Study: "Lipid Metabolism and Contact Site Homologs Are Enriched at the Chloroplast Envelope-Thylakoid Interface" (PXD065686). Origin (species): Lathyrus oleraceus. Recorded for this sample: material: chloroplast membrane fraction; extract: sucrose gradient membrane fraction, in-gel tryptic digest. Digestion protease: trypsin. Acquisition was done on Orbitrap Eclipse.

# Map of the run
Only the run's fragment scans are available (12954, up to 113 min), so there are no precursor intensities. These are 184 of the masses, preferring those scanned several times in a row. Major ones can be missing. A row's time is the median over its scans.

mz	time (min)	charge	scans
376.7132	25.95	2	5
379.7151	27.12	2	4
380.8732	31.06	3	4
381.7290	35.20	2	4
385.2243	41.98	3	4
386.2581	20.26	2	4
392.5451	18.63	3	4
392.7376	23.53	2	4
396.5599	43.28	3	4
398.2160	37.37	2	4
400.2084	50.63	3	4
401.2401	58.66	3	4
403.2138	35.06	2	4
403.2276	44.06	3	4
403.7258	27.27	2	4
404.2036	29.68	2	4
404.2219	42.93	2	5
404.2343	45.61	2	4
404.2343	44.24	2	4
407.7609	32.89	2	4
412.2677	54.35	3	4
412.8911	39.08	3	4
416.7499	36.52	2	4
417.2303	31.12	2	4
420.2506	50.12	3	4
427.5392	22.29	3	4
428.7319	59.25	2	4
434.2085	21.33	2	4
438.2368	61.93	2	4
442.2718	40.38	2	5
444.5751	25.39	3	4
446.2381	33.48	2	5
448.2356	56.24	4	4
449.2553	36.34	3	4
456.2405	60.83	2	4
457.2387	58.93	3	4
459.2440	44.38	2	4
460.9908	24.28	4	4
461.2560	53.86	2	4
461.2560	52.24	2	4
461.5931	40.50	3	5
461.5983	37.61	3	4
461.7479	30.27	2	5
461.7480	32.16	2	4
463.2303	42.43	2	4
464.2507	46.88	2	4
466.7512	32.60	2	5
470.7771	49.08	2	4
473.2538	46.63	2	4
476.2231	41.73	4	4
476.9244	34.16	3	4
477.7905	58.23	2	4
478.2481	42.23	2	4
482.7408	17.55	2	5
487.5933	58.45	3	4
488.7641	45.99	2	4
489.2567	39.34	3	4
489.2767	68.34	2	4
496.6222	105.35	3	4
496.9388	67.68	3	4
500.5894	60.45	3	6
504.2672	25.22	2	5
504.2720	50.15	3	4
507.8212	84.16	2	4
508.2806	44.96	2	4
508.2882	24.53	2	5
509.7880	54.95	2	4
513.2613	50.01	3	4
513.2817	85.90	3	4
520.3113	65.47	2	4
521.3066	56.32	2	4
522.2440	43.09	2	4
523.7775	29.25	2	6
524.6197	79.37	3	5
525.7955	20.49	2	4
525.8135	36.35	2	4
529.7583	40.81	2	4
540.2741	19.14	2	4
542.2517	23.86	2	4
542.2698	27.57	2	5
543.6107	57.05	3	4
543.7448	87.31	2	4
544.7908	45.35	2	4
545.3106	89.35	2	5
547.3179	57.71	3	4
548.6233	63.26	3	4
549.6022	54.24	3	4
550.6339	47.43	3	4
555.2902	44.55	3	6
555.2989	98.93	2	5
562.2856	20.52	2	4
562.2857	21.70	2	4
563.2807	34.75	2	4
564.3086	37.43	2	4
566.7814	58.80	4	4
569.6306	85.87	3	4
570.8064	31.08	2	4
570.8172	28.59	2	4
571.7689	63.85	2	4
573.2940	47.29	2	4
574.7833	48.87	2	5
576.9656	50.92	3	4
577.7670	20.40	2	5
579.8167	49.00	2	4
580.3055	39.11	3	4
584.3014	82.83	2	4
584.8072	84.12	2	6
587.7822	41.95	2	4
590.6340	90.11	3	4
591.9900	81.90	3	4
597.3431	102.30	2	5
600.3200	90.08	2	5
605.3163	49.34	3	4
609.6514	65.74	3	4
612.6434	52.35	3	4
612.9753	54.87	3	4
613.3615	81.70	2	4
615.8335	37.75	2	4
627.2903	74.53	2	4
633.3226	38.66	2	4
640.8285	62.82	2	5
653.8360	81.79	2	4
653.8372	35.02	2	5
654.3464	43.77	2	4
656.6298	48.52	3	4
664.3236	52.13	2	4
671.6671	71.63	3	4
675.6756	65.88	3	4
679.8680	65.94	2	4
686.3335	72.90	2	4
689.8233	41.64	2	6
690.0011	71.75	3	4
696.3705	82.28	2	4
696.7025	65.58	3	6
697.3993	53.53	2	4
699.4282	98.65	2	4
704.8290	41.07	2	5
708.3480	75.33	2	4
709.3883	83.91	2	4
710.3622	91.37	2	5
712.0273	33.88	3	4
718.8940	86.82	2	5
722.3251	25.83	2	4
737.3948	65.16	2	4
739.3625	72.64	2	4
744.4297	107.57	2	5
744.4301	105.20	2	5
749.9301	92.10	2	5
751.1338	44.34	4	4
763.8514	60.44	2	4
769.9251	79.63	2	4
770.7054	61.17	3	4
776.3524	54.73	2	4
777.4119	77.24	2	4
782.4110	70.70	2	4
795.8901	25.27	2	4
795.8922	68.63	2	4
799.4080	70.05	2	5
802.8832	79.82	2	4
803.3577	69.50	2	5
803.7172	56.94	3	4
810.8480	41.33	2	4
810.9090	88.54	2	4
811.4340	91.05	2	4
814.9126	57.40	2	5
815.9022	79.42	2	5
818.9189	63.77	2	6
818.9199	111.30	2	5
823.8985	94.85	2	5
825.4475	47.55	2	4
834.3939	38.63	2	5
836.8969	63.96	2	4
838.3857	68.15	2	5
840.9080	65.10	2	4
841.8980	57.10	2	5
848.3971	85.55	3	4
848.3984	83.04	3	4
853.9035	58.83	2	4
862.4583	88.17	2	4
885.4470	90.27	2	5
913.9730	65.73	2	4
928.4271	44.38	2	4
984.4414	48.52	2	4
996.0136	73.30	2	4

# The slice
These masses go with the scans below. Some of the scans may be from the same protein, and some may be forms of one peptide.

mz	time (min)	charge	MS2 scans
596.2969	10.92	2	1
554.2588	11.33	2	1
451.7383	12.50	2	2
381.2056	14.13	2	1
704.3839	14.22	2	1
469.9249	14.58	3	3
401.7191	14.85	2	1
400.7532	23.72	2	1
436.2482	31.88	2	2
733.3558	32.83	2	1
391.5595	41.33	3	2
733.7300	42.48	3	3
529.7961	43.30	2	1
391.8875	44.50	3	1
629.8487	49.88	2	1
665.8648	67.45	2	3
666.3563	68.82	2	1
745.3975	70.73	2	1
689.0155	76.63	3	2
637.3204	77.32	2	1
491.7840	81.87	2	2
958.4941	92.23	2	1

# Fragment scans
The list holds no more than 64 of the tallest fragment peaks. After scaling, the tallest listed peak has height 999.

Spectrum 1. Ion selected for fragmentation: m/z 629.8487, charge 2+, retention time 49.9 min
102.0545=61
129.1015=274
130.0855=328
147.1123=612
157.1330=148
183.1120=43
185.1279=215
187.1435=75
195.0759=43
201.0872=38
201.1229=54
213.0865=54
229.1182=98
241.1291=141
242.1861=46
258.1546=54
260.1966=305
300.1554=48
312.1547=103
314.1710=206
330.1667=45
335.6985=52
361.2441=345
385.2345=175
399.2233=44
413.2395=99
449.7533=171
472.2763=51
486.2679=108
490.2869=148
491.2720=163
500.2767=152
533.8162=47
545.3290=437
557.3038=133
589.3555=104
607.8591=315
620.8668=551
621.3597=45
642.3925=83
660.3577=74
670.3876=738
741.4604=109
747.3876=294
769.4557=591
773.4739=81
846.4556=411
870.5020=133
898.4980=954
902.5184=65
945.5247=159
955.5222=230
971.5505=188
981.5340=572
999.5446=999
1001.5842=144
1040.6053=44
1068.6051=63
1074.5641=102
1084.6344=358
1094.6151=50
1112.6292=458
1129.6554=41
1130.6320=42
Proposed peptides:
  LAQ(+0.98)VVSDPSLTK - high, 95%
Assignments:
129.1015	y1-H2O
130.0855	y1-NH3
147.1123	y1
157.1330	a2
185.1279	b2
300.1554	int. AQ(+0.98)V
314.1710	b3
361.2441	y3
399.2233	int. AQ(+0.98)VV
413.2395	b4
545.3290	y5
660.3577	y6
747.3876	y7
846.4556	y8
945.5247	y9
1074.5641	y10

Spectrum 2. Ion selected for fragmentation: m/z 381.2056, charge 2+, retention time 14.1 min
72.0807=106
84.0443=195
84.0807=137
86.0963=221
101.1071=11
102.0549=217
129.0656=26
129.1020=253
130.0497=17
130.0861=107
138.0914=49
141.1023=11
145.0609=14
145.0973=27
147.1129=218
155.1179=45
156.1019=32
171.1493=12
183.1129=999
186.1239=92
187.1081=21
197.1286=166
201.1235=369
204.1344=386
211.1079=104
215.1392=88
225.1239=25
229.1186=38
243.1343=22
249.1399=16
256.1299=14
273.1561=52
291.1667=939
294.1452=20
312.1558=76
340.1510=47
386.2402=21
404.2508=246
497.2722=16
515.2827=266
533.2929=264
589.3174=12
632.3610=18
Proposed peptides:
  EVEISGK - very high, 99%
Assignments:
72.0807	Imm-V
84.0443	Imm-E-H2O
84.0807	Imm-K-NH3
86.0963	Imm-L/I
101.1071	Imm-K
102.0549	a1
129.1020	y1-H2O
130.0861	y1-NH3
145.0609	int. SG
147.1129	y1
186.1239	y2-H2O
187.1081	y2-NH3
201.1235	a2
204.1344	y2
211.1079	b2-H2O
215.1392	int. EI-CO
225.1239	int. EI-H2O
229.1186	b2
243.1343	int. EI
273.1561	y3-H2O
291.1667	y3
340.1510	b3-H2O
386.2402	y4-H2O
404.2508	y4
515.2827	y5-H2O
533.2929	y5
632.3610	y6

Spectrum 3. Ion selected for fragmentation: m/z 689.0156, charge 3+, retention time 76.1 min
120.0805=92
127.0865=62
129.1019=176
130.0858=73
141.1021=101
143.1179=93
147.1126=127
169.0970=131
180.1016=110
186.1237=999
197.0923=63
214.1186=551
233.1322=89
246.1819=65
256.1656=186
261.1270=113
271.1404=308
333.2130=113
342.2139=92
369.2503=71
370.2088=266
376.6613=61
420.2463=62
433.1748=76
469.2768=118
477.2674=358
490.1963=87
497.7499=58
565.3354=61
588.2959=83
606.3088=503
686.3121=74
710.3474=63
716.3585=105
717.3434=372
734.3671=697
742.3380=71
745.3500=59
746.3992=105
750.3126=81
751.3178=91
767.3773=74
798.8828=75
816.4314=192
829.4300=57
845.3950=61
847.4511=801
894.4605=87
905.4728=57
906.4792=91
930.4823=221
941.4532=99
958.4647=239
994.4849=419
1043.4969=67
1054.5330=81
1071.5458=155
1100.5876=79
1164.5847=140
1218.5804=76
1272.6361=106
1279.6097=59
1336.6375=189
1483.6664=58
Proposed peptides:
  NVGVVLM(+15.99)GDGLM(+15.99)IQEGSSVK - very high, 99%
Assignments:
129.1019	y1-H2O
130.0858	y1-NH3
147.1126	y1
186.1237	a2
197.0923	b2-NH3
214.1186	b2
233.1322	int. LM(+15.99)-CO
246.1819	y2
256.1656	int. VGV
261.1270	int. LM(+15.99)
271.1404	b3
333.2130	y3
342.2139	a4
369.2503	int. GVVL
370.2088	b4
420.2463	y4
433.1748	int. LM(+15.99)GD
469.2768	b5
477.2674	y5
497.7499	y9 2+
565.3354	b6-NH3
588.2959	y6-H2O
606.3088	y6
716.3585	y7-H2O
717.3434	y7-NH3
734.3671	y7
742.3380	y14 2+
798.8828	y15 2+
829.4300	y8-H2O
847.4511	y8
930.4823	y9-CH4SO
958.4647	b10
994.4849	y9
1054.5330	b11-NH3
1071.5458	b11
1100.5876	y11-CH4SO
1164.5847	y11
1218.5804	b12
1272.6361	y13-CH4SO
1279.6097	y12
1336.6375	y13
1483.6664	y14

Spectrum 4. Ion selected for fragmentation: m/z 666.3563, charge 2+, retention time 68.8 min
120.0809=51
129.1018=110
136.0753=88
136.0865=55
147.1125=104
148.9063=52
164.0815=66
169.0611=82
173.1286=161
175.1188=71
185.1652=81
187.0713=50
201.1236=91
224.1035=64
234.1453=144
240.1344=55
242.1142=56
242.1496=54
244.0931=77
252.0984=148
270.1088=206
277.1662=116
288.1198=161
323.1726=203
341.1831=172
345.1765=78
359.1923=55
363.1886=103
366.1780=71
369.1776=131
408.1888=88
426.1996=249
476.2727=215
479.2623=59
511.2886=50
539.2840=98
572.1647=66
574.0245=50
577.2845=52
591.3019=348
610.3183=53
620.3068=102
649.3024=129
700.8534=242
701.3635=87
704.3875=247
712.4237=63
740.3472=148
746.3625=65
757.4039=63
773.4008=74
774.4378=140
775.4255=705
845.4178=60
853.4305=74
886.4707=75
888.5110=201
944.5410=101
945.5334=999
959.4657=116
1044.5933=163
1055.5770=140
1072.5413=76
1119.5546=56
Proposed peptides:
  EGTVGIALN(+0.98)LESK - very high, 99%
Assignments:
129.1018	y1-H2O
147.1125	y1
169.0611	b2-H2O
173.1286	int. TV-CO
187.0713	b2
201.1236	int. TV
234.1453	y2
242.1496	int. GIA
270.1088	b3-H2O
288.1198	b3
345.1765	y3-H2O
363.1886	y3
369.1776	b4-H2O
426.1996	b5-H2O
476.2727	y4
539.2840	b6-H2O
591.3019	y5
610.3183	b7-H2O
704.3875	y6
757.4039	y7-H2O
775.4255	y7
888.5110	y8
945.5334	y9
1044.5933	y10

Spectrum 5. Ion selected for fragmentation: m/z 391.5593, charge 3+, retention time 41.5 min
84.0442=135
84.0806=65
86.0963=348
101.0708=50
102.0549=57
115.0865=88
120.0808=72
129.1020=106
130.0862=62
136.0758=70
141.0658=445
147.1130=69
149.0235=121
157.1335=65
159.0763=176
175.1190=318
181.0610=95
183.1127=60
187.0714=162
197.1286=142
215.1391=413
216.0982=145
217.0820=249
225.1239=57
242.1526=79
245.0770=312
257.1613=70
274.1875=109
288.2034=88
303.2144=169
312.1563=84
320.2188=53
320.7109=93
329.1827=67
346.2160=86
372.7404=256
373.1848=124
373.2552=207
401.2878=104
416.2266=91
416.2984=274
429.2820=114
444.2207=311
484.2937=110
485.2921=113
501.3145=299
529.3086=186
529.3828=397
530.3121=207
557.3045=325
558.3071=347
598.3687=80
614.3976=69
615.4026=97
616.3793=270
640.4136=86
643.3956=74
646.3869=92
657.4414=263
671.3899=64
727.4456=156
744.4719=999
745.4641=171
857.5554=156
Proposed peptides:
  ADEISQIIRK - very high, 99%
Assignments:
84.0442	Imm-E-H2O
84.0806	Imm-K-NH3
86.0963	Imm-L/I
101.0708	Imm-Q
102.0549	Imm-E
129.1020	y1-H2O
130.0862	y1-NH3
147.1130	y1
159.0763	a2
187.0714	b2
303.2144	y2
320.7109	y5-NH3 2+
329.1827	int. ISQ
372.7404	y6 2+
416.2984	y3
429.2820	y7 2+
485.2921	y8-NH3 2+
529.3828	y4
640.4136	y5-NH3
657.4414	y5
727.4456	y6-NH3
744.4719	y6
857.5554	y7
Further peaks fit a co-eluting peptide: RSEALLQVVR [z=3] - y1 175.1190, y2 274.1875, b3 373.1848, y3 373.2552, b4 444.2207, y4 501.3145, b5 557.3045, y5 614.3976

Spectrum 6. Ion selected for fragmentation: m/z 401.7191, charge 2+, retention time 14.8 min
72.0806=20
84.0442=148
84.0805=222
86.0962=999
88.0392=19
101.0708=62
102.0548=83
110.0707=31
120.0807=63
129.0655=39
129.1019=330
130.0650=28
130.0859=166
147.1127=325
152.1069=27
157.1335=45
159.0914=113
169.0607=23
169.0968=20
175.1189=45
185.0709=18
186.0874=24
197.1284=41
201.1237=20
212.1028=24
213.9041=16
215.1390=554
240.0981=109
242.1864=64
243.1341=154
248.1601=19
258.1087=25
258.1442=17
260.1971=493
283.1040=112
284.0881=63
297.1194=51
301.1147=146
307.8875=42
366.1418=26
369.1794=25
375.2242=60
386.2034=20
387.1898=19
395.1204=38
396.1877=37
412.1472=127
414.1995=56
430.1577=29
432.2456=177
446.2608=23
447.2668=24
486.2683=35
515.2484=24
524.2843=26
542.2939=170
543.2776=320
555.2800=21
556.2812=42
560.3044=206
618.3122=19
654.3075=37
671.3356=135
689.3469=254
Proposed peptides:
  LEQGDLK - very high, 99%
Assignments:
84.0442	Imm-E-H2O
84.0805	Imm-K-NH3
86.0962	Imm-L/I
88.0392	Imm-D
101.0708	Imm-Q
102.0548	Imm-E
129.1019	y1-H2O
130.0859	y1-NH3
147.1127	y1
186.0874	int. QG
215.1390	a2
240.0981	int. EQ-H2O
242.1864	y2-H2O
243.1341	b2
258.1087	int. EQ
260.1971	y2
301.1147	int. QGD
375.2242	y3
414.1995	int. QGDL
430.1577	int. EQGD
432.2456	y4
542.2939	y5-H2O
543.2776	y5-NH3
560.3044	y5
671.3356	y6-H2O
689.3469	y6

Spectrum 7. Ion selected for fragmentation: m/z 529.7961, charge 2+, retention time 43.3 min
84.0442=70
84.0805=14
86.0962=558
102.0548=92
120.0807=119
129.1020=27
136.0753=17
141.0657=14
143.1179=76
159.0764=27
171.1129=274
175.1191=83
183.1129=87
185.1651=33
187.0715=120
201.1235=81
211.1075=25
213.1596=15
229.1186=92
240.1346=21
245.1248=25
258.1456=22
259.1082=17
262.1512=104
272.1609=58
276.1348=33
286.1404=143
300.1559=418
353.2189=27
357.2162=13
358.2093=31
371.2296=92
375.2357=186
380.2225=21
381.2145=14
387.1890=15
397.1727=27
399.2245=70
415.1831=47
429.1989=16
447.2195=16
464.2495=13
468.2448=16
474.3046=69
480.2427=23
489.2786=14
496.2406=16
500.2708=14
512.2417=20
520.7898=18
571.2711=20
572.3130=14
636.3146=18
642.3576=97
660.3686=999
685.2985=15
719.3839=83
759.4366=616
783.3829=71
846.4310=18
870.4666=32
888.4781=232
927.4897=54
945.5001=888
Proposed peptides:
  IGEVEGVISR - very high, 99%
Assignments:
84.0442	Imm-E-H2O
86.0962	Imm-L/I
102.0548	Imm-E
143.1179	a2
159.0764	int. GE-CO
171.1129	b2
175.1191	y1
183.1129	int. IS-H2O
185.1651	int. VI-CO
187.0715	int. GE
201.1235	int. IS
211.1075	int. EV-H2O
213.1596	int. VI
229.1186	int. EV
245.1248	y2-NH3
262.1512	y2
272.1609	a3
286.1404	int. GEV
300.1559	b3
357.2162	int. GVIS
358.2093	y3-NH3
371.2296	a4
375.2357	y3
380.2225	y7 2+
381.2145	b4-H2O
399.2245	b4
415.1831	int. GEVE
464.2495	y9-H2O 2+
474.3046	y4
520.7898	prec-H2O 2+
642.3576	y6-H2O
660.3686	y6
759.4366	y7
870.4666	y8-H2O
888.4781	y8
927.4897	y9-H2O
945.5001	y9

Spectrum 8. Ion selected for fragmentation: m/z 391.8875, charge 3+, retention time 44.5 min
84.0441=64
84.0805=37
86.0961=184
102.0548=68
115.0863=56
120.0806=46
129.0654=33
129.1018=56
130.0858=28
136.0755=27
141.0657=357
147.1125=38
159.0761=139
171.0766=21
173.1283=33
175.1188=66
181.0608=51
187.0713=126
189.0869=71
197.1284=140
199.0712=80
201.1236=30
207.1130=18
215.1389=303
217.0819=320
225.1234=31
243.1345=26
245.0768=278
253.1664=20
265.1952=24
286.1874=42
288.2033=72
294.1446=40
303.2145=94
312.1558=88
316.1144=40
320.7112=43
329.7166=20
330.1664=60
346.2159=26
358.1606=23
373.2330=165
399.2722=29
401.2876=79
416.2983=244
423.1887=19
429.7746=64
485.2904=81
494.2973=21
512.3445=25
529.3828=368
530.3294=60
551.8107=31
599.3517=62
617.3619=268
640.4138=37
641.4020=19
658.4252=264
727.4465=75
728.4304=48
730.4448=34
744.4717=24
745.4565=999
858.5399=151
Compared with scan 5, this peptide measures about 0.98 Da heavier. Shared peaks include scan 5's b2, y1, y2, y3 and y4. Shifted by that mass, divided by the ion's charge: scan 5's y5 to 658.4252, y6 to 745.4565, y6 2+ to 373.2330, y7 to 858.5399, y7 2+ to 429.7746.
Proposed peptides:
  ADEISQ(+0.98)IIRK - very high, 99%
Assignments:
84.0441	Imm-E-H2O
84.0805	Imm-K-NH3
86.0961	Imm-L/I
102.0548	Imm-E
129.1018	y1-H2O
130.0858	y1-NH3
147.1125	y1
159.0761	a2
173.1283	int. IS-CO
187.0713	b2
189.0869	int. SQ(+0.98)-CO
199.0712	int. SQ(+0.98)-H2O
201.1236	int. IS
215.1389	int. EI-CO
217.0819	int. SQ(+0.98)
225.1234	int. EI-H2O
243.1345	int. EI
245.0768	int. DE
265.1952	y4 2+
286.1874	y2-NH3
303.2145	y2
312.1558	int. EIS-H2O
316.1144	b3
329.7166	y5 2+
330.1664	int. EIS
358.1606	int. DEI
373.2330	y6 2+
399.2722	y3-NH3
416.2983	y3
429.7746	y7 2+
485.2904	y8-H2O 2+
494.2973	y8 2+
529.3828	y4
551.8107	y9 2+
641.4020	y5-NH3
658.4252	y5
727.4465	y6-H2O
728.4304	y6-NH3
745.4565	y6
858.5399	y7

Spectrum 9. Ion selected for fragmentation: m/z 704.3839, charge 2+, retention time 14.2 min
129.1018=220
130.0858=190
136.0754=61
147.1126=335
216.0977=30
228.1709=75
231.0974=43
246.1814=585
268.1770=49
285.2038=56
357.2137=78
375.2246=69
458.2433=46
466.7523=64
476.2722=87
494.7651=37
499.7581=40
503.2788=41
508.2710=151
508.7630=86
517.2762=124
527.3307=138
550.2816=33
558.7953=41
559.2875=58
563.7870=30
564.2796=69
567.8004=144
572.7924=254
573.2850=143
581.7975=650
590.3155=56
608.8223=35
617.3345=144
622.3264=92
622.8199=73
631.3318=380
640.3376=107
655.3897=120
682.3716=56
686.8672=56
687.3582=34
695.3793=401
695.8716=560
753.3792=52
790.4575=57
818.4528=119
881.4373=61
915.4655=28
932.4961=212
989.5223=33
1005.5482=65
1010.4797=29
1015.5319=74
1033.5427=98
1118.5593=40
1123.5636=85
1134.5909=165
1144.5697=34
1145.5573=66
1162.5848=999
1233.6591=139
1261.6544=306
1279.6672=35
Proposed peptides:
  KRIEQYNTEVK - very high, 99%
Assignments:
129.1018	y1-H2O
130.0858	y1-NH3
136.0754	Imm-Y
147.1126	y1
216.0977	int. NT
228.1709	y2-H2O
231.0974	int. TE
246.1814	y2
268.1770	b2-NH3
285.2038	b2
357.2137	y3-H2O
375.2246	y3
458.2433	b7-NH3 2+
466.7523	b7 2+
476.2722	y4
508.2710	b8-H2O 2+
508.7630	b8-NH3 2+
517.2762	b8 2+
527.3307	b4
572.7924	b9-H2O 2+
573.2850	y5-NH3
581.7975	b9 2+
590.3155	y5
622.3264	b10-H2O 2+
622.8199	b10-NH3 2+
631.3318	b10 2+
640.3376	y10 2+
655.3897	b5
695.3793	prec-H2O 2+
695.8716	prec-NH3 2+
753.3792	y6
790.4575	a6
818.4528	b6
881.4373	y7
915.4655	b7-NH3
932.4961	b7
1005.5482	a8
1010.4797	y8
1015.5319	b8-H2O
1033.5427	b8
1123.5636	y9
1134.5909	a9
1144.5697	b9-H2O
1145.5573	b9-NH3
1162.5848	b9
1233.6591	a10
1261.6544	b10
1279.6672	y10

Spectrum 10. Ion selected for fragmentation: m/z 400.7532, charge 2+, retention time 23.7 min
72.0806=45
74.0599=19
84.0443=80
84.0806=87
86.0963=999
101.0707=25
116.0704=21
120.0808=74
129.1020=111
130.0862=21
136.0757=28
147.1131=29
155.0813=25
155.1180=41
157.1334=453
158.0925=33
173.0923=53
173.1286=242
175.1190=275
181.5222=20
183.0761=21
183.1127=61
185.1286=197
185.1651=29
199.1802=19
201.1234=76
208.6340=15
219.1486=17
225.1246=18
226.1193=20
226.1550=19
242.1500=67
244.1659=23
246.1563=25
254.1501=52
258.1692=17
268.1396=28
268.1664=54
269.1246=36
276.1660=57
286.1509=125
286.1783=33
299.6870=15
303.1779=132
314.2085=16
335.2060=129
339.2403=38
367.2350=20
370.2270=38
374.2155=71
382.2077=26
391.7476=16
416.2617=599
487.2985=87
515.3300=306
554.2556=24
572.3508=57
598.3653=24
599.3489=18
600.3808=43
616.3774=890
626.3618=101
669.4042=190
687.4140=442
Proposed peptides:
  LATVIQR - very high, 99%
Assignments:
72.0806	Imm-V
74.0599	Imm-T
84.0443	Imm-Q-NH3
86.0963	Imm-L/I
101.0707	Imm-Q
155.0813	int. AT-H2O
157.1334	a2
158.0925	y1-NH3
173.0923	int. AT
173.1286	int. TV-CO
175.1190	y1
183.1127	int. TV-H2O
185.1286	b2
201.1234	int. TV
242.1500	int. IQ
258.1692	y4 2+
268.1664	b3-H2O
286.1509	y2-NH3
286.1783	b3
299.6870	y5-H2O 2+
303.1779	y2
314.2085	int. TVI
335.2060	y6-H2O 2+
367.2350	b4-H2O
391.7476	prec-H2O 2+
416.2617	y3
515.3300	y4
598.3653	y5-H2O
599.3489	y5-NH3
616.3774	y5
669.4042	y6-H2O
687.4140	y6

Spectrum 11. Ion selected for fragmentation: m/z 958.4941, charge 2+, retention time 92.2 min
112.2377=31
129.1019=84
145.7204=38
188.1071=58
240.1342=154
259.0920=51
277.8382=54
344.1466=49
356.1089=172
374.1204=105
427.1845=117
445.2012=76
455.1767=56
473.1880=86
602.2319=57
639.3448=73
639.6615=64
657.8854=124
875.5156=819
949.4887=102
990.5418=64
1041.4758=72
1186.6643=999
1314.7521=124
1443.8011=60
Proposed peptides:
  EEDVEKPVDPFVFLPR - high, 90%
Assignments:
259.0920	b2
344.1466	int. EDV
356.1089	b3-H2O
374.1204	b3
455.1767	b4-H2O
473.1880	b4
602.2319	b5
657.8854	y11 2+
875.5156	y7
949.4887	prec-H2O 2+
990.5418	y8
1041.4758	b9
1186.6643	y10
1314.7521	y11
1443.8011	y12

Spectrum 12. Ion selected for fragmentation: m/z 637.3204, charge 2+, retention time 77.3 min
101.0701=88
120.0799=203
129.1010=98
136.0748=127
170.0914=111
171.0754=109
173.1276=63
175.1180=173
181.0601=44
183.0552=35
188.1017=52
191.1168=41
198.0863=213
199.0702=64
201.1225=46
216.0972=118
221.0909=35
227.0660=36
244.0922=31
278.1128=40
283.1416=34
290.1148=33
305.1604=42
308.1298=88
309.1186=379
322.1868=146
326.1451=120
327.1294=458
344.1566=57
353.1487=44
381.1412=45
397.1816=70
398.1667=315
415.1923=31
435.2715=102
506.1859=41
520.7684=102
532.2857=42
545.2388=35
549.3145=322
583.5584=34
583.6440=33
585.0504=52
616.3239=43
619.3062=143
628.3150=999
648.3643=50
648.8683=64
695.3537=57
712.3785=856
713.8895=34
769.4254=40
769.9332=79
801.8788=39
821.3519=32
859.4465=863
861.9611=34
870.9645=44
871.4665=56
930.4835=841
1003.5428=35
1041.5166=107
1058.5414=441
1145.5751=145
Proposed peptides:
  QSQAFYNLFR - very high, 99%
Assignments:
101.0701	a1
120.0799	Imm-F
136.0748	Imm-Y
175.1180	y1
188.1017	a2
198.0863	b2-H2O
199.0702	b2-NH3
216.0972	b2
278.1128	int. YN
305.1604	y2-NH3
322.1868	y2
326.1451	b3-H2O
327.1294	b3-NH3
344.1566	b3
397.1816	b4-H2O
398.1667	b4-NH3
415.1923	b4
435.2715	y3
532.2857	y4-NH3
545.2388	b5-NH3
549.3145	y4
628.3150	prec-H2O 2+
695.3537	y5-NH3
712.3785	y5
821.3519	b7-H2O
859.4465	y6
930.4835	y7
1041.5166	y8-NH3
1058.5414	y8
1145.5751	y9

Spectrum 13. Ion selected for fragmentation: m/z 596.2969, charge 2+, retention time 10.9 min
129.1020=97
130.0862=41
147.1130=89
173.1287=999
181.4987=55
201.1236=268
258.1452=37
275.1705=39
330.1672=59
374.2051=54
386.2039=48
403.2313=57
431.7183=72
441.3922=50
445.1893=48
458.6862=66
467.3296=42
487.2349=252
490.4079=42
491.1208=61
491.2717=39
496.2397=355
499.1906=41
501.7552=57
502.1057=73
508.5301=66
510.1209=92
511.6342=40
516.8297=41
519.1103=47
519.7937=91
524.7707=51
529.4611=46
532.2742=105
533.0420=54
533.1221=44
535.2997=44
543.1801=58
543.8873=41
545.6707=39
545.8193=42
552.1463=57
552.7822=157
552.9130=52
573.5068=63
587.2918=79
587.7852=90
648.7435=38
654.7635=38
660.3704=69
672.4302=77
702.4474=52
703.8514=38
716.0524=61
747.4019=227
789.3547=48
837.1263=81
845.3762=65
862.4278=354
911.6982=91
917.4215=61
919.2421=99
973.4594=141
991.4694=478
Proposed peptides:
  SLEDSKEQQK - very high, 99%
Assignments:
129.1020	y1-H2O
130.0862	y1-NH3
147.1130	y1
173.1287	a2
201.1236	b2
258.1452	y2-NH3
275.1705	y2
330.1672	b3
374.2051	y6 2+
386.2039	y3-NH3
403.2313	y3
431.7183	y7 2+
445.1893	b4
487.2349	y8-H2O 2+
496.2397	y8 2+
532.2742	y4
552.7822	y9 2+
587.2918	prec-H2O 2+
587.7852	prec-NH3 2+
660.3704	y5
747.4019	y6
862.4278	y7
917.4215	b8
973.4594	y8-H2O
991.4694	y8

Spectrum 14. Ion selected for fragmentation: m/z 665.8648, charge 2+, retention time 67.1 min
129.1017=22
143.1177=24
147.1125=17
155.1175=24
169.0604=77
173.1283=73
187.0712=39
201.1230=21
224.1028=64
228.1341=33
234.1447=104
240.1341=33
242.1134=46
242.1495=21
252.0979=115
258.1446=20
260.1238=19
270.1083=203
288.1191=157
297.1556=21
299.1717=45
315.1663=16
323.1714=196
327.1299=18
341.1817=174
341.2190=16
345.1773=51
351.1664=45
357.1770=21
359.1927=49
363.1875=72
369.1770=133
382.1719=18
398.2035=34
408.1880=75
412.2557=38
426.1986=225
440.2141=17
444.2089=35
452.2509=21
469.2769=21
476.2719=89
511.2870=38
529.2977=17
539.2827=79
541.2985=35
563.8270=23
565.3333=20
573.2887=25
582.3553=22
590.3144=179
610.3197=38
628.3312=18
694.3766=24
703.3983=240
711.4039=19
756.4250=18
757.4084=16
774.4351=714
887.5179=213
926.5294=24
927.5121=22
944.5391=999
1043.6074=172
Relative to scan 4, this peptide measures about 0.98 Da lighter. The peaks in common include scan 4's b2, b3, y1, y2, y3 and y4. Shifted by that mass: that scan's y5 to 590.3144, y6 to 703.3983, y7 to 774.4351, y8 to 887.5179, y9 to 944.5391.
Proposed peptides:
  EGTVGIALNLESK - very high, 99%
Assignments:
129.1017	y1-H2O
147.1125	y1
169.0604	b2-H2O
173.1283	int. TV-CO
187.0712	b2
201.1230	int. TV
228.1341	int. LN
234.1447	y2
240.1341	int. GTV-H2O
242.1495	int. GIA
258.1446	int. GTV
260.1238	a3
270.1083	b3-H2O
288.1191	b3
299.1717	int. ALN
315.1663	int. GTVG
341.2190	int. LNL
345.1773	y3-H2O
357.1770	int. NLE
363.1875	y3
369.1770	b4-H2O
412.2557	int. IALN
426.1986	b5-H2O
444.2089	b5
476.2719	y4
539.2827	b6-H2O
563.8270	y11-H2O 2+
573.2887	y5-NH3
590.3144	y5
610.3197	b7-H2O
628.3312	b7
703.3983	y6
756.4250	y7-H2O
757.4084	y7-NH3
774.4351	y7
887.5179	y8
926.5294	y9-H2O
927.5121	y9-NH3
944.5391	y9
1043.6074	y10

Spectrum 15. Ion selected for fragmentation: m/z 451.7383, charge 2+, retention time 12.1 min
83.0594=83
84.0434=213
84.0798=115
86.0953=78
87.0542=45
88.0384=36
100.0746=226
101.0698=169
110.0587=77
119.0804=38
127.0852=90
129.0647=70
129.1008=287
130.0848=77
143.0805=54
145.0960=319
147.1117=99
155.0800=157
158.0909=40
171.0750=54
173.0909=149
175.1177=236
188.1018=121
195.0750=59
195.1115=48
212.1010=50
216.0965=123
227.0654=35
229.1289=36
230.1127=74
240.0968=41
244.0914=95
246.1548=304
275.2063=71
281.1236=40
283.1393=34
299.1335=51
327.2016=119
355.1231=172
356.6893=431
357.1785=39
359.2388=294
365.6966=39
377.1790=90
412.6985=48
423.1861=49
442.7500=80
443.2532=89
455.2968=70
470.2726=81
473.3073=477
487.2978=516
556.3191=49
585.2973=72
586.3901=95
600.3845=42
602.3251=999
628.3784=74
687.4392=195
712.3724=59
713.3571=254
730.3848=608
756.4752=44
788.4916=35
Proposed peptides:
  ATQN(+0.98)QLAR - very high, 98%
Assignments:
84.0434	Imm-Q-NH3
86.0953	Imm-L/I
101.0698	Imm-Q
145.0960	a2
155.0800	b2-H2O
158.0909	y1-NH3
173.0909	b2
175.1177	y1
212.1010	int. TQ-H2O
216.0965	int. QN(+0.98)-CO
229.1289	y2-NH3
230.1127	int. TQ
244.0914	int. QN(+0.98)
246.1548	y2
283.1393	b3-H2O
357.1785	y6-NH3 2+
359.2388	y3
365.6966	y6 2+
470.2726	y4-NH3
487.2978	y4
585.2973	y5-NH3
602.3251	y5
713.3571	y6-NH3
730.3848	y6

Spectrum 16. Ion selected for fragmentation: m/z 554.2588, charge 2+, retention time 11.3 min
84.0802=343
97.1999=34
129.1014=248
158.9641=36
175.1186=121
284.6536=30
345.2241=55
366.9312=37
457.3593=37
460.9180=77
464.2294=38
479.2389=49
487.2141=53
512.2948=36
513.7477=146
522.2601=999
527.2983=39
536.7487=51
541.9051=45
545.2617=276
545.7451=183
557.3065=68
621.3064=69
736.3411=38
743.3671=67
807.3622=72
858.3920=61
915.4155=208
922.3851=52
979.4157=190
Proposed peptides:
  KGDADM(+15.99)EAVR - very high, 99%
Assignments:
84.0802	Imm-K-NH3
175.1186	y1
345.2241	y3
487.2141	b5
522.2601	prec-CH4SO 2+
545.2617	prec-H2O 2+
545.7451	prec-NH3 2+
557.3065	y5-CH4SO
621.3064	y5
736.3411	y6
743.3671	y7-CH4SO
807.3622	y7
858.3920	y8-CH4SO
915.4155	y9-CH4SO
922.3851	y8
979.4157	y9

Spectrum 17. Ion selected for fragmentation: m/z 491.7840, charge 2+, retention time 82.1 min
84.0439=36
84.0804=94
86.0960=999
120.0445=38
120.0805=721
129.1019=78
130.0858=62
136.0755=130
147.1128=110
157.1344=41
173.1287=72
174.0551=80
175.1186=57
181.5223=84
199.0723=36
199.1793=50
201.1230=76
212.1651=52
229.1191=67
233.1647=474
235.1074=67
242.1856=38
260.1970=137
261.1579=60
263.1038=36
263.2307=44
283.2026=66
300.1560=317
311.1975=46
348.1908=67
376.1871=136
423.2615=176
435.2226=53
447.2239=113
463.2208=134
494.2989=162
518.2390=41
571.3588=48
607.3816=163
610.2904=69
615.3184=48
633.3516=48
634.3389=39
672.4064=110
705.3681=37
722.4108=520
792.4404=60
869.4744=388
Proposed peptides:
  IFDLAYLK - very high, 99%
Assignments:
84.0804	Imm-K-NH3
86.0960	Imm-L/I
120.0805	Imm-F
129.1019	y1-H2O
130.0858	y1-NH3
136.0755	Imm-Y
147.1128	y1
201.1230	int. DL-CO
229.1191	int. DL
233.1647	a2
235.1074	int. AY
242.1856	y2-H2O
260.1970	y2
261.1579	b2
263.1038	int. FD
300.1560	int. DLA
348.1908	a3
376.1871	b3
423.2615	y3
447.2239	int. FDLA
463.2208	int. DLAY
494.2989	y4
607.3816	y5
705.3681	b6-H2O
722.4108	y6
869.4744	y7

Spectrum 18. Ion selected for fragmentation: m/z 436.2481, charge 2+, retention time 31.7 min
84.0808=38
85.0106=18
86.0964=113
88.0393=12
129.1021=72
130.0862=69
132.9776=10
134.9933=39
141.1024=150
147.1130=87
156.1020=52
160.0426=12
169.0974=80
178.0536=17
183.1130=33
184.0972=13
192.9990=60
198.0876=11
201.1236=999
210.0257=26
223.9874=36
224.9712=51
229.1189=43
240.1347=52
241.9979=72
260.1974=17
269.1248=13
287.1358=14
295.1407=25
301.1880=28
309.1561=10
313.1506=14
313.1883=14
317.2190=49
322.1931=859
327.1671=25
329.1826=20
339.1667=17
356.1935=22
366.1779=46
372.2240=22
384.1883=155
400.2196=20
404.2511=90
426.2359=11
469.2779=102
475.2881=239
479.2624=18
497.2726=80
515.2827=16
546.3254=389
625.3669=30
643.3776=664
Proposed peptides:
  DIPAASGIK - very high, 99%
Assignments:
84.0808	Imm-K-NH3
86.0964	Imm-L/I
88.0393	a1
129.1021	y1-H2O
130.0862	y1-NH3
141.1024	int. PA-CO
147.1130	y1
169.0974	int. PA
201.1236	a2
229.1189	b2
240.1347	int. PAA
260.1974	y2
287.1358	int. AASG
313.1883	y7-H2O 2+
317.2190	y3
322.1931	y7 2+
327.1671	int. PAAS
329.1826	int. ASGI
384.1883	int. PAASG
404.2511	y4
475.2881	y5
497.2726	int. PAASGI
546.3254	y6
625.3669	y7-H2O
643.3776	y7

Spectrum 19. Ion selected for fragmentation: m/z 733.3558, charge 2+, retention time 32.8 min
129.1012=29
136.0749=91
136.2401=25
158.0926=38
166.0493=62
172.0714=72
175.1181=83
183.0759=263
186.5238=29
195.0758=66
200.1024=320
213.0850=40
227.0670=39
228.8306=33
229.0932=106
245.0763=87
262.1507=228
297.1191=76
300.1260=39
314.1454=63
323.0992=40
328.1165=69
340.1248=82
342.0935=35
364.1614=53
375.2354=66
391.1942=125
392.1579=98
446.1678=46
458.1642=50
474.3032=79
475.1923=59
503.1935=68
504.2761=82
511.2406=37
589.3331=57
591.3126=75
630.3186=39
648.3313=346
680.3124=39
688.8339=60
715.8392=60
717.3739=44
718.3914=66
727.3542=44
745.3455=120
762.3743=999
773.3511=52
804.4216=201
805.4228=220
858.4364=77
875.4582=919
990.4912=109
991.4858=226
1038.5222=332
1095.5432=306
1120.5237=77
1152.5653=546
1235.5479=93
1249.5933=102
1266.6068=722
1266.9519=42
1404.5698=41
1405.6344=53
Proposed peptides:
  AQNGGYINGSIESR - very high, 99%
Assignments:
136.0749	Imm-Y
158.0926	y1-NH3
172.0714	int. NG
175.1181	y1
183.0759	b2-NH3
200.1024	b2
229.0932	int. NGG
262.1507	y2
297.1191	b3-NH3
314.1454	b3
391.1942	y3
392.1579	int. NGGY
504.2761	y4
591.3126	y5
630.3186	y6-H2O
648.3313	y6
688.8339	y13-H2O 2+
745.3455	y7-NH3
762.3743	y7
858.4364	y8-NH3
875.4582	y8
1038.5222	y9
1095.5432	y10
1152.5653	y11
1266.6068	y12

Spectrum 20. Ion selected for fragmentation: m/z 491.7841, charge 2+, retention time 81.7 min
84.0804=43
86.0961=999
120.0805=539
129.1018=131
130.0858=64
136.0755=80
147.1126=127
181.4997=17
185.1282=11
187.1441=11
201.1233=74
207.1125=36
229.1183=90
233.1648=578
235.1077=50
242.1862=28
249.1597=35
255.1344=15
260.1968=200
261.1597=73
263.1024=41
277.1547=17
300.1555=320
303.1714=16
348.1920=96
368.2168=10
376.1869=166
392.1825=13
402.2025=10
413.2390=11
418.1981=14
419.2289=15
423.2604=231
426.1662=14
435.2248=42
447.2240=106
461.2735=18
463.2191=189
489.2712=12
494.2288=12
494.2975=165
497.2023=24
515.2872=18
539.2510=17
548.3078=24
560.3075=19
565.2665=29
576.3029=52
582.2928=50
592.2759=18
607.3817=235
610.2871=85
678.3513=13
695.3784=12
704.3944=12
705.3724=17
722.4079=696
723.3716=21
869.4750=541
Same precursor as scan 17 and at about the same time. Shared peaks include scan 17's b3, y1, y2, y3, y4, y5, y6 and y7.
Proposed peptides:
  IFDLAYLK - very high, 99%
Assignments:
84.0804	Imm-K-NH3
86.0961	Imm-L/I
120.0805	Imm-F
129.1018	y1-H2O
130.0858	y1-NH3
136.0755	Imm-Y
147.1126	y1
185.1282	int. LA
201.1233	int. DL-CO
207.1125	int. AY-CO
229.1183	int. DL
233.1648	a2
235.1077	int. AY
242.1862	y2-H2O
249.1597	int. YL-CO
260.1968	y2
261.1597	b2
263.1024	int. FD
277.1547	int. YL
300.1555	int. DLA
348.1920	a3
376.1869	b3
423.2604	y3
447.2240	int. FDLA
461.2735	a4
463.2191	int. DLAY
489.2712	b4
494.2975	y4
560.3075	b5
607.3817	y5
695.3784	a6
704.3944	y6-H2O
722.4079	y6
723.3716	b6
869.4750	y7

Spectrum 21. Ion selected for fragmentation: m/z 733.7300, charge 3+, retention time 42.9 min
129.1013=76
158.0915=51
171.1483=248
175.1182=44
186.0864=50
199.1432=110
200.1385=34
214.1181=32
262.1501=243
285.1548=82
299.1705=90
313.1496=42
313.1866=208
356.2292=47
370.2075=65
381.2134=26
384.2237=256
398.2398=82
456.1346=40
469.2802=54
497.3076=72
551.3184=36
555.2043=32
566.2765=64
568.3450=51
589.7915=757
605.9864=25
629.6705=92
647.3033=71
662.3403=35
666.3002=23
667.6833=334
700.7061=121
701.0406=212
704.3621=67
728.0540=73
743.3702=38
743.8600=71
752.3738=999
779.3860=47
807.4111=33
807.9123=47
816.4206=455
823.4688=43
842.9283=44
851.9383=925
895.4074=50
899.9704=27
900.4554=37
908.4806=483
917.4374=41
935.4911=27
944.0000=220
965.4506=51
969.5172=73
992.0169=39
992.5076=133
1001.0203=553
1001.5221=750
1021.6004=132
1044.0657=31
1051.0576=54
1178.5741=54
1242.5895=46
Proposed peptides:
  VVNALAKPIDGRGEISTSESR - very high, 99%
Assignments:
158.0915	y1-NH3
171.1483	a2
175.1182	y1
186.0864	int. NA
199.1432	b2
200.1385	int. AK
214.1181	int. VN
262.1501	y2
285.1548	int. VNA
299.1705	int. NAL
313.1866	b3
356.2292	a4
370.2075	int. NALA
384.2237	b4
398.2398	int. VNAL
497.3076	b5
551.3184	b6-NH3
568.3450	b6
589.7915	y11 2+
629.6705	y18 3+
647.3033	y12 2+
666.3002	y6
667.6833	y19 3+
700.7061	y20 3+
701.0406	y20 3+ isotope
728.0540	prec-NH3 3+
743.3702	y14-H2O 2+
743.8600	y14-NH3 2+
752.3738	y14 2+
779.3860	y7
807.4111	y15-H2O 2+
807.9123	y15-NH3 2+
816.4206	y15 2+
842.9283	y16-H2O 2+
851.9383	y16 2+
899.9704	y17-NH3 2+
908.4806	y17 2+
935.4911	y18-NH3 2+
944.0000	y18 2+
965.4506	y9
969.5172	b19 2+
992.0169	y19-H2O 2+
992.5076	y19-NH3 2+
1001.0203	y19 2+
1001.5221	y19 2+ isotope
1021.6004	b10
1178.5741	y11

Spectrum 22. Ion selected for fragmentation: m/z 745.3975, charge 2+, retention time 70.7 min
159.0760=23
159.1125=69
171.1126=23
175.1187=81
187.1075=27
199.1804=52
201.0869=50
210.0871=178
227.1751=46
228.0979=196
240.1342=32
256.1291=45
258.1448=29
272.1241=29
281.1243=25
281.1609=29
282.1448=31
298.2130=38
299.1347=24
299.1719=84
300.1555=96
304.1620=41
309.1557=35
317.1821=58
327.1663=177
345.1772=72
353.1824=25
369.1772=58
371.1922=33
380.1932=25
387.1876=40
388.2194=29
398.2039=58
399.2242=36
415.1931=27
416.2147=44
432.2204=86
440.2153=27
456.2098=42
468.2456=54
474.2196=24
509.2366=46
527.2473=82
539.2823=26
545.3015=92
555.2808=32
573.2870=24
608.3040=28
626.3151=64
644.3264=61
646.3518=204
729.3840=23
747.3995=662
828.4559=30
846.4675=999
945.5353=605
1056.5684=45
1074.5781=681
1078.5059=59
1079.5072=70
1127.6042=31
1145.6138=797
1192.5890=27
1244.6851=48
Proposed peptides:
  ASSVAQ(+0.98)VVTTLQER - very high, 99%
Assignments:
159.0760	b2
159.1125	int. SV-CO
171.1126	int. VA
175.1187	y1
187.1075	int. SV
201.0869	int. AQ(+0.98)
228.0979	b3-H2O
240.1342	int. SVA-H2O
258.1448	int. SVA
300.1555	int. VAQ(+0.98)
304.1620	y2
317.1821	a4
327.1663	b4-H2O
345.1772	b4
353.1824	int. LQE-H2O
371.1922	int. LQE
387.1876	int. SVAQ(+0.98)
388.2194	a5
398.2039	b5-H2O
399.2242	int. VAQ(+0.98)V
415.1931	y3-NH3
416.2147	b5
432.2204	y3
527.2473	b6-H2O
545.3015	y4
626.3151	b7-H2O
644.3264	b7
646.3518	y5
729.3840	y6-H2O
747.3995	y6
828.4559	y7-H2O
846.4675	y7
945.5353	y8
1056.5684	y9-H2O
1074.5781	y9
1127.6042	y10-H2O
1145.6138	y10
1244.6851	y11

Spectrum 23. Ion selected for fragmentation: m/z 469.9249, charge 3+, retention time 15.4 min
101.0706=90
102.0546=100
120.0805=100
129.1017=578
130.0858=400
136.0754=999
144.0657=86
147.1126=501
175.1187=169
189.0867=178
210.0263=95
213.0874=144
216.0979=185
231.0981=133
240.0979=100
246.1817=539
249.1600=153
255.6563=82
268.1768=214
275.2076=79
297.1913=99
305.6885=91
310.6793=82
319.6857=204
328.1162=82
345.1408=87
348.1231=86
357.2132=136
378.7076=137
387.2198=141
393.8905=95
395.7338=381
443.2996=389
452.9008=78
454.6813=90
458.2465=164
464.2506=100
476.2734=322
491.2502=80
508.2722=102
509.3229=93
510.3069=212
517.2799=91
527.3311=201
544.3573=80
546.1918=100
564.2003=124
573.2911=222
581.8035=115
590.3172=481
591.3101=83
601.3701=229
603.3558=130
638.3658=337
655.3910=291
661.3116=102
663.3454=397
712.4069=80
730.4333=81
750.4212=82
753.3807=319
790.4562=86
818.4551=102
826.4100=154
The same neutral mass as scan 9, at another charge. Recurring here: that scan's b6, b8 2+, b9 2+, y1, y2, y4, y5 and y6.
Proposed peptides:
  KRIEQYNTEVK - very high, 99%
Assignments:
101.0706	Imm-Q
102.0546	Imm-E
129.1017	y1-H2O
130.0858	y1-NH3
136.0754	Imm-Y
147.1126	y1
213.0874	int. TE-H2O
216.0979	int. NT
231.0981	int. TE
246.1817	y2
255.6563	b4-NH3 2+
268.1768	b2-NH3
319.6857	b5-NH3 2+
345.1408	int. NTE
357.2132	y3-H2O
464.2506	prec-NH3 3+
476.2734	y4
508.2722	b8-H2O 2+
509.3229	b4-H2O
510.3069	b4-NH3
517.2799	b8 2+
527.3311	b4
573.2911	y5-NH3
581.8035	b9 2+
590.3172	y5
638.3658	b5-NH3
655.3910	b5
753.3807	y6
790.4562	a6
818.4551	b6

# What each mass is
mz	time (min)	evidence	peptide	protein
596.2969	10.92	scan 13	SLEDSKEQQK	Inactive ATP-dependent zinc metalloprotease FTSHI 5 (A0A9D4WB26)
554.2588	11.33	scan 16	KGDADM(+15.99)EAVR	Inactive ATP-dependent zinc metalloprotease FTSHI 5 (A0A9D4WB26)
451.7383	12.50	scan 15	ATQN(+0.98)QLAR	atpA
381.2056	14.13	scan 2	EVEISGK	Inactive ATP-dependent zinc metalloprotease FTSHI 5 (A0A9D4WB26)
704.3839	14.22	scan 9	KRIEQYNTEVK	atpA
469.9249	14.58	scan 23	KRIEQYNTEVK	atpA
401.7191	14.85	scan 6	LEQGDLK	Protein ACTIVITY OF BC1 COMPLEX KINASE 8 (A0A9D4WR81)
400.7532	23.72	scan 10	LATVIQR	Protein ACTIVITY OF BC1 COMPLEX KINASE 8 (A0A9D4WR81)
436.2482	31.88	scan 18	DIPAASGIK	Plastidal glycolate/glycerate translocator 1 (A0A9D4XEV5)
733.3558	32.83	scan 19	AQNGGYINGSIESR	Inactive ATP-dependent zinc metalloprotease FTSHI 5 (A0A9D4WB26)
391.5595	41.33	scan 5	ADEISQIIRK	atpA
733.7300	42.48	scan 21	VVNALAKPIDGRGEISTSESR	atpA
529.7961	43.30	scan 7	IGEVEGVISR	Inactive ATP-dependent zinc metalloprotease FTSHI 5 (A0A9D4WB26)
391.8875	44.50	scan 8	ADEISQ(+0.98)IIRK	atpA
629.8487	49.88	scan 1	LAQ(+0.98)VVSDPSLTK	3PCR
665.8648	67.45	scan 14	EGTVGIALNLESK	atpA
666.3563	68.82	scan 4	EGTVGIALN(+0.98)LESK	atpA
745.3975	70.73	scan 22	ASSVAQ(+0.98)VVTTLQER	atpA
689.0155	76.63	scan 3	NVGVVLM(+15.99)GDGLM(+15.99)IQEGSSVK	atpA
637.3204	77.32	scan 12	QSQAFYNLFR	Protein ACTIVITY OF BC1 COMPLEX KINASE 8 (A0A9D4WR81)
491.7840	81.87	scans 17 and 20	IFDLAYLK	Inactive ATP-dependent zinc metalloprotease FTSHI 5 (A0A9D4WB26)
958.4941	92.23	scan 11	EEDVEKPVDPFVFLPR	MPBQ/MBSQ family SAM-binding methyltransferase profile domain-containing protein (A0A9D4W4Q2)

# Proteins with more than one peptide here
- Scans 2, 7, 13, 16, 17, 19 and 20: 6 peptides of Inactive ATP-dependent zinc metalloprotease FTSHI 5 (KIW84_063900, A0A9D4WB26). These scans cover residues 148-157, 196-202, 250-259, 355-364, 1042-1055 and 1140-1147 of its 1222 residues.
- Scans 3, 4, 5, 8, 9, 14, 15, 21, 22 and 23: 7 peptides of ATP synthase subunit alpha, chloroplastic (atpA, P08215). These scans cover residues 6-25, 58-90, 108-128, 203-216 and 406-413 of its 501 residues.
- Scans 6, 10 and 12: 3 peptides of Protein ACTIVITY OF BC1 COMPLEX KINASE 8 (KIW84_052102, A0A9D4WR81). These scans cover residues 631-640 and 648-661 of its 743 residues.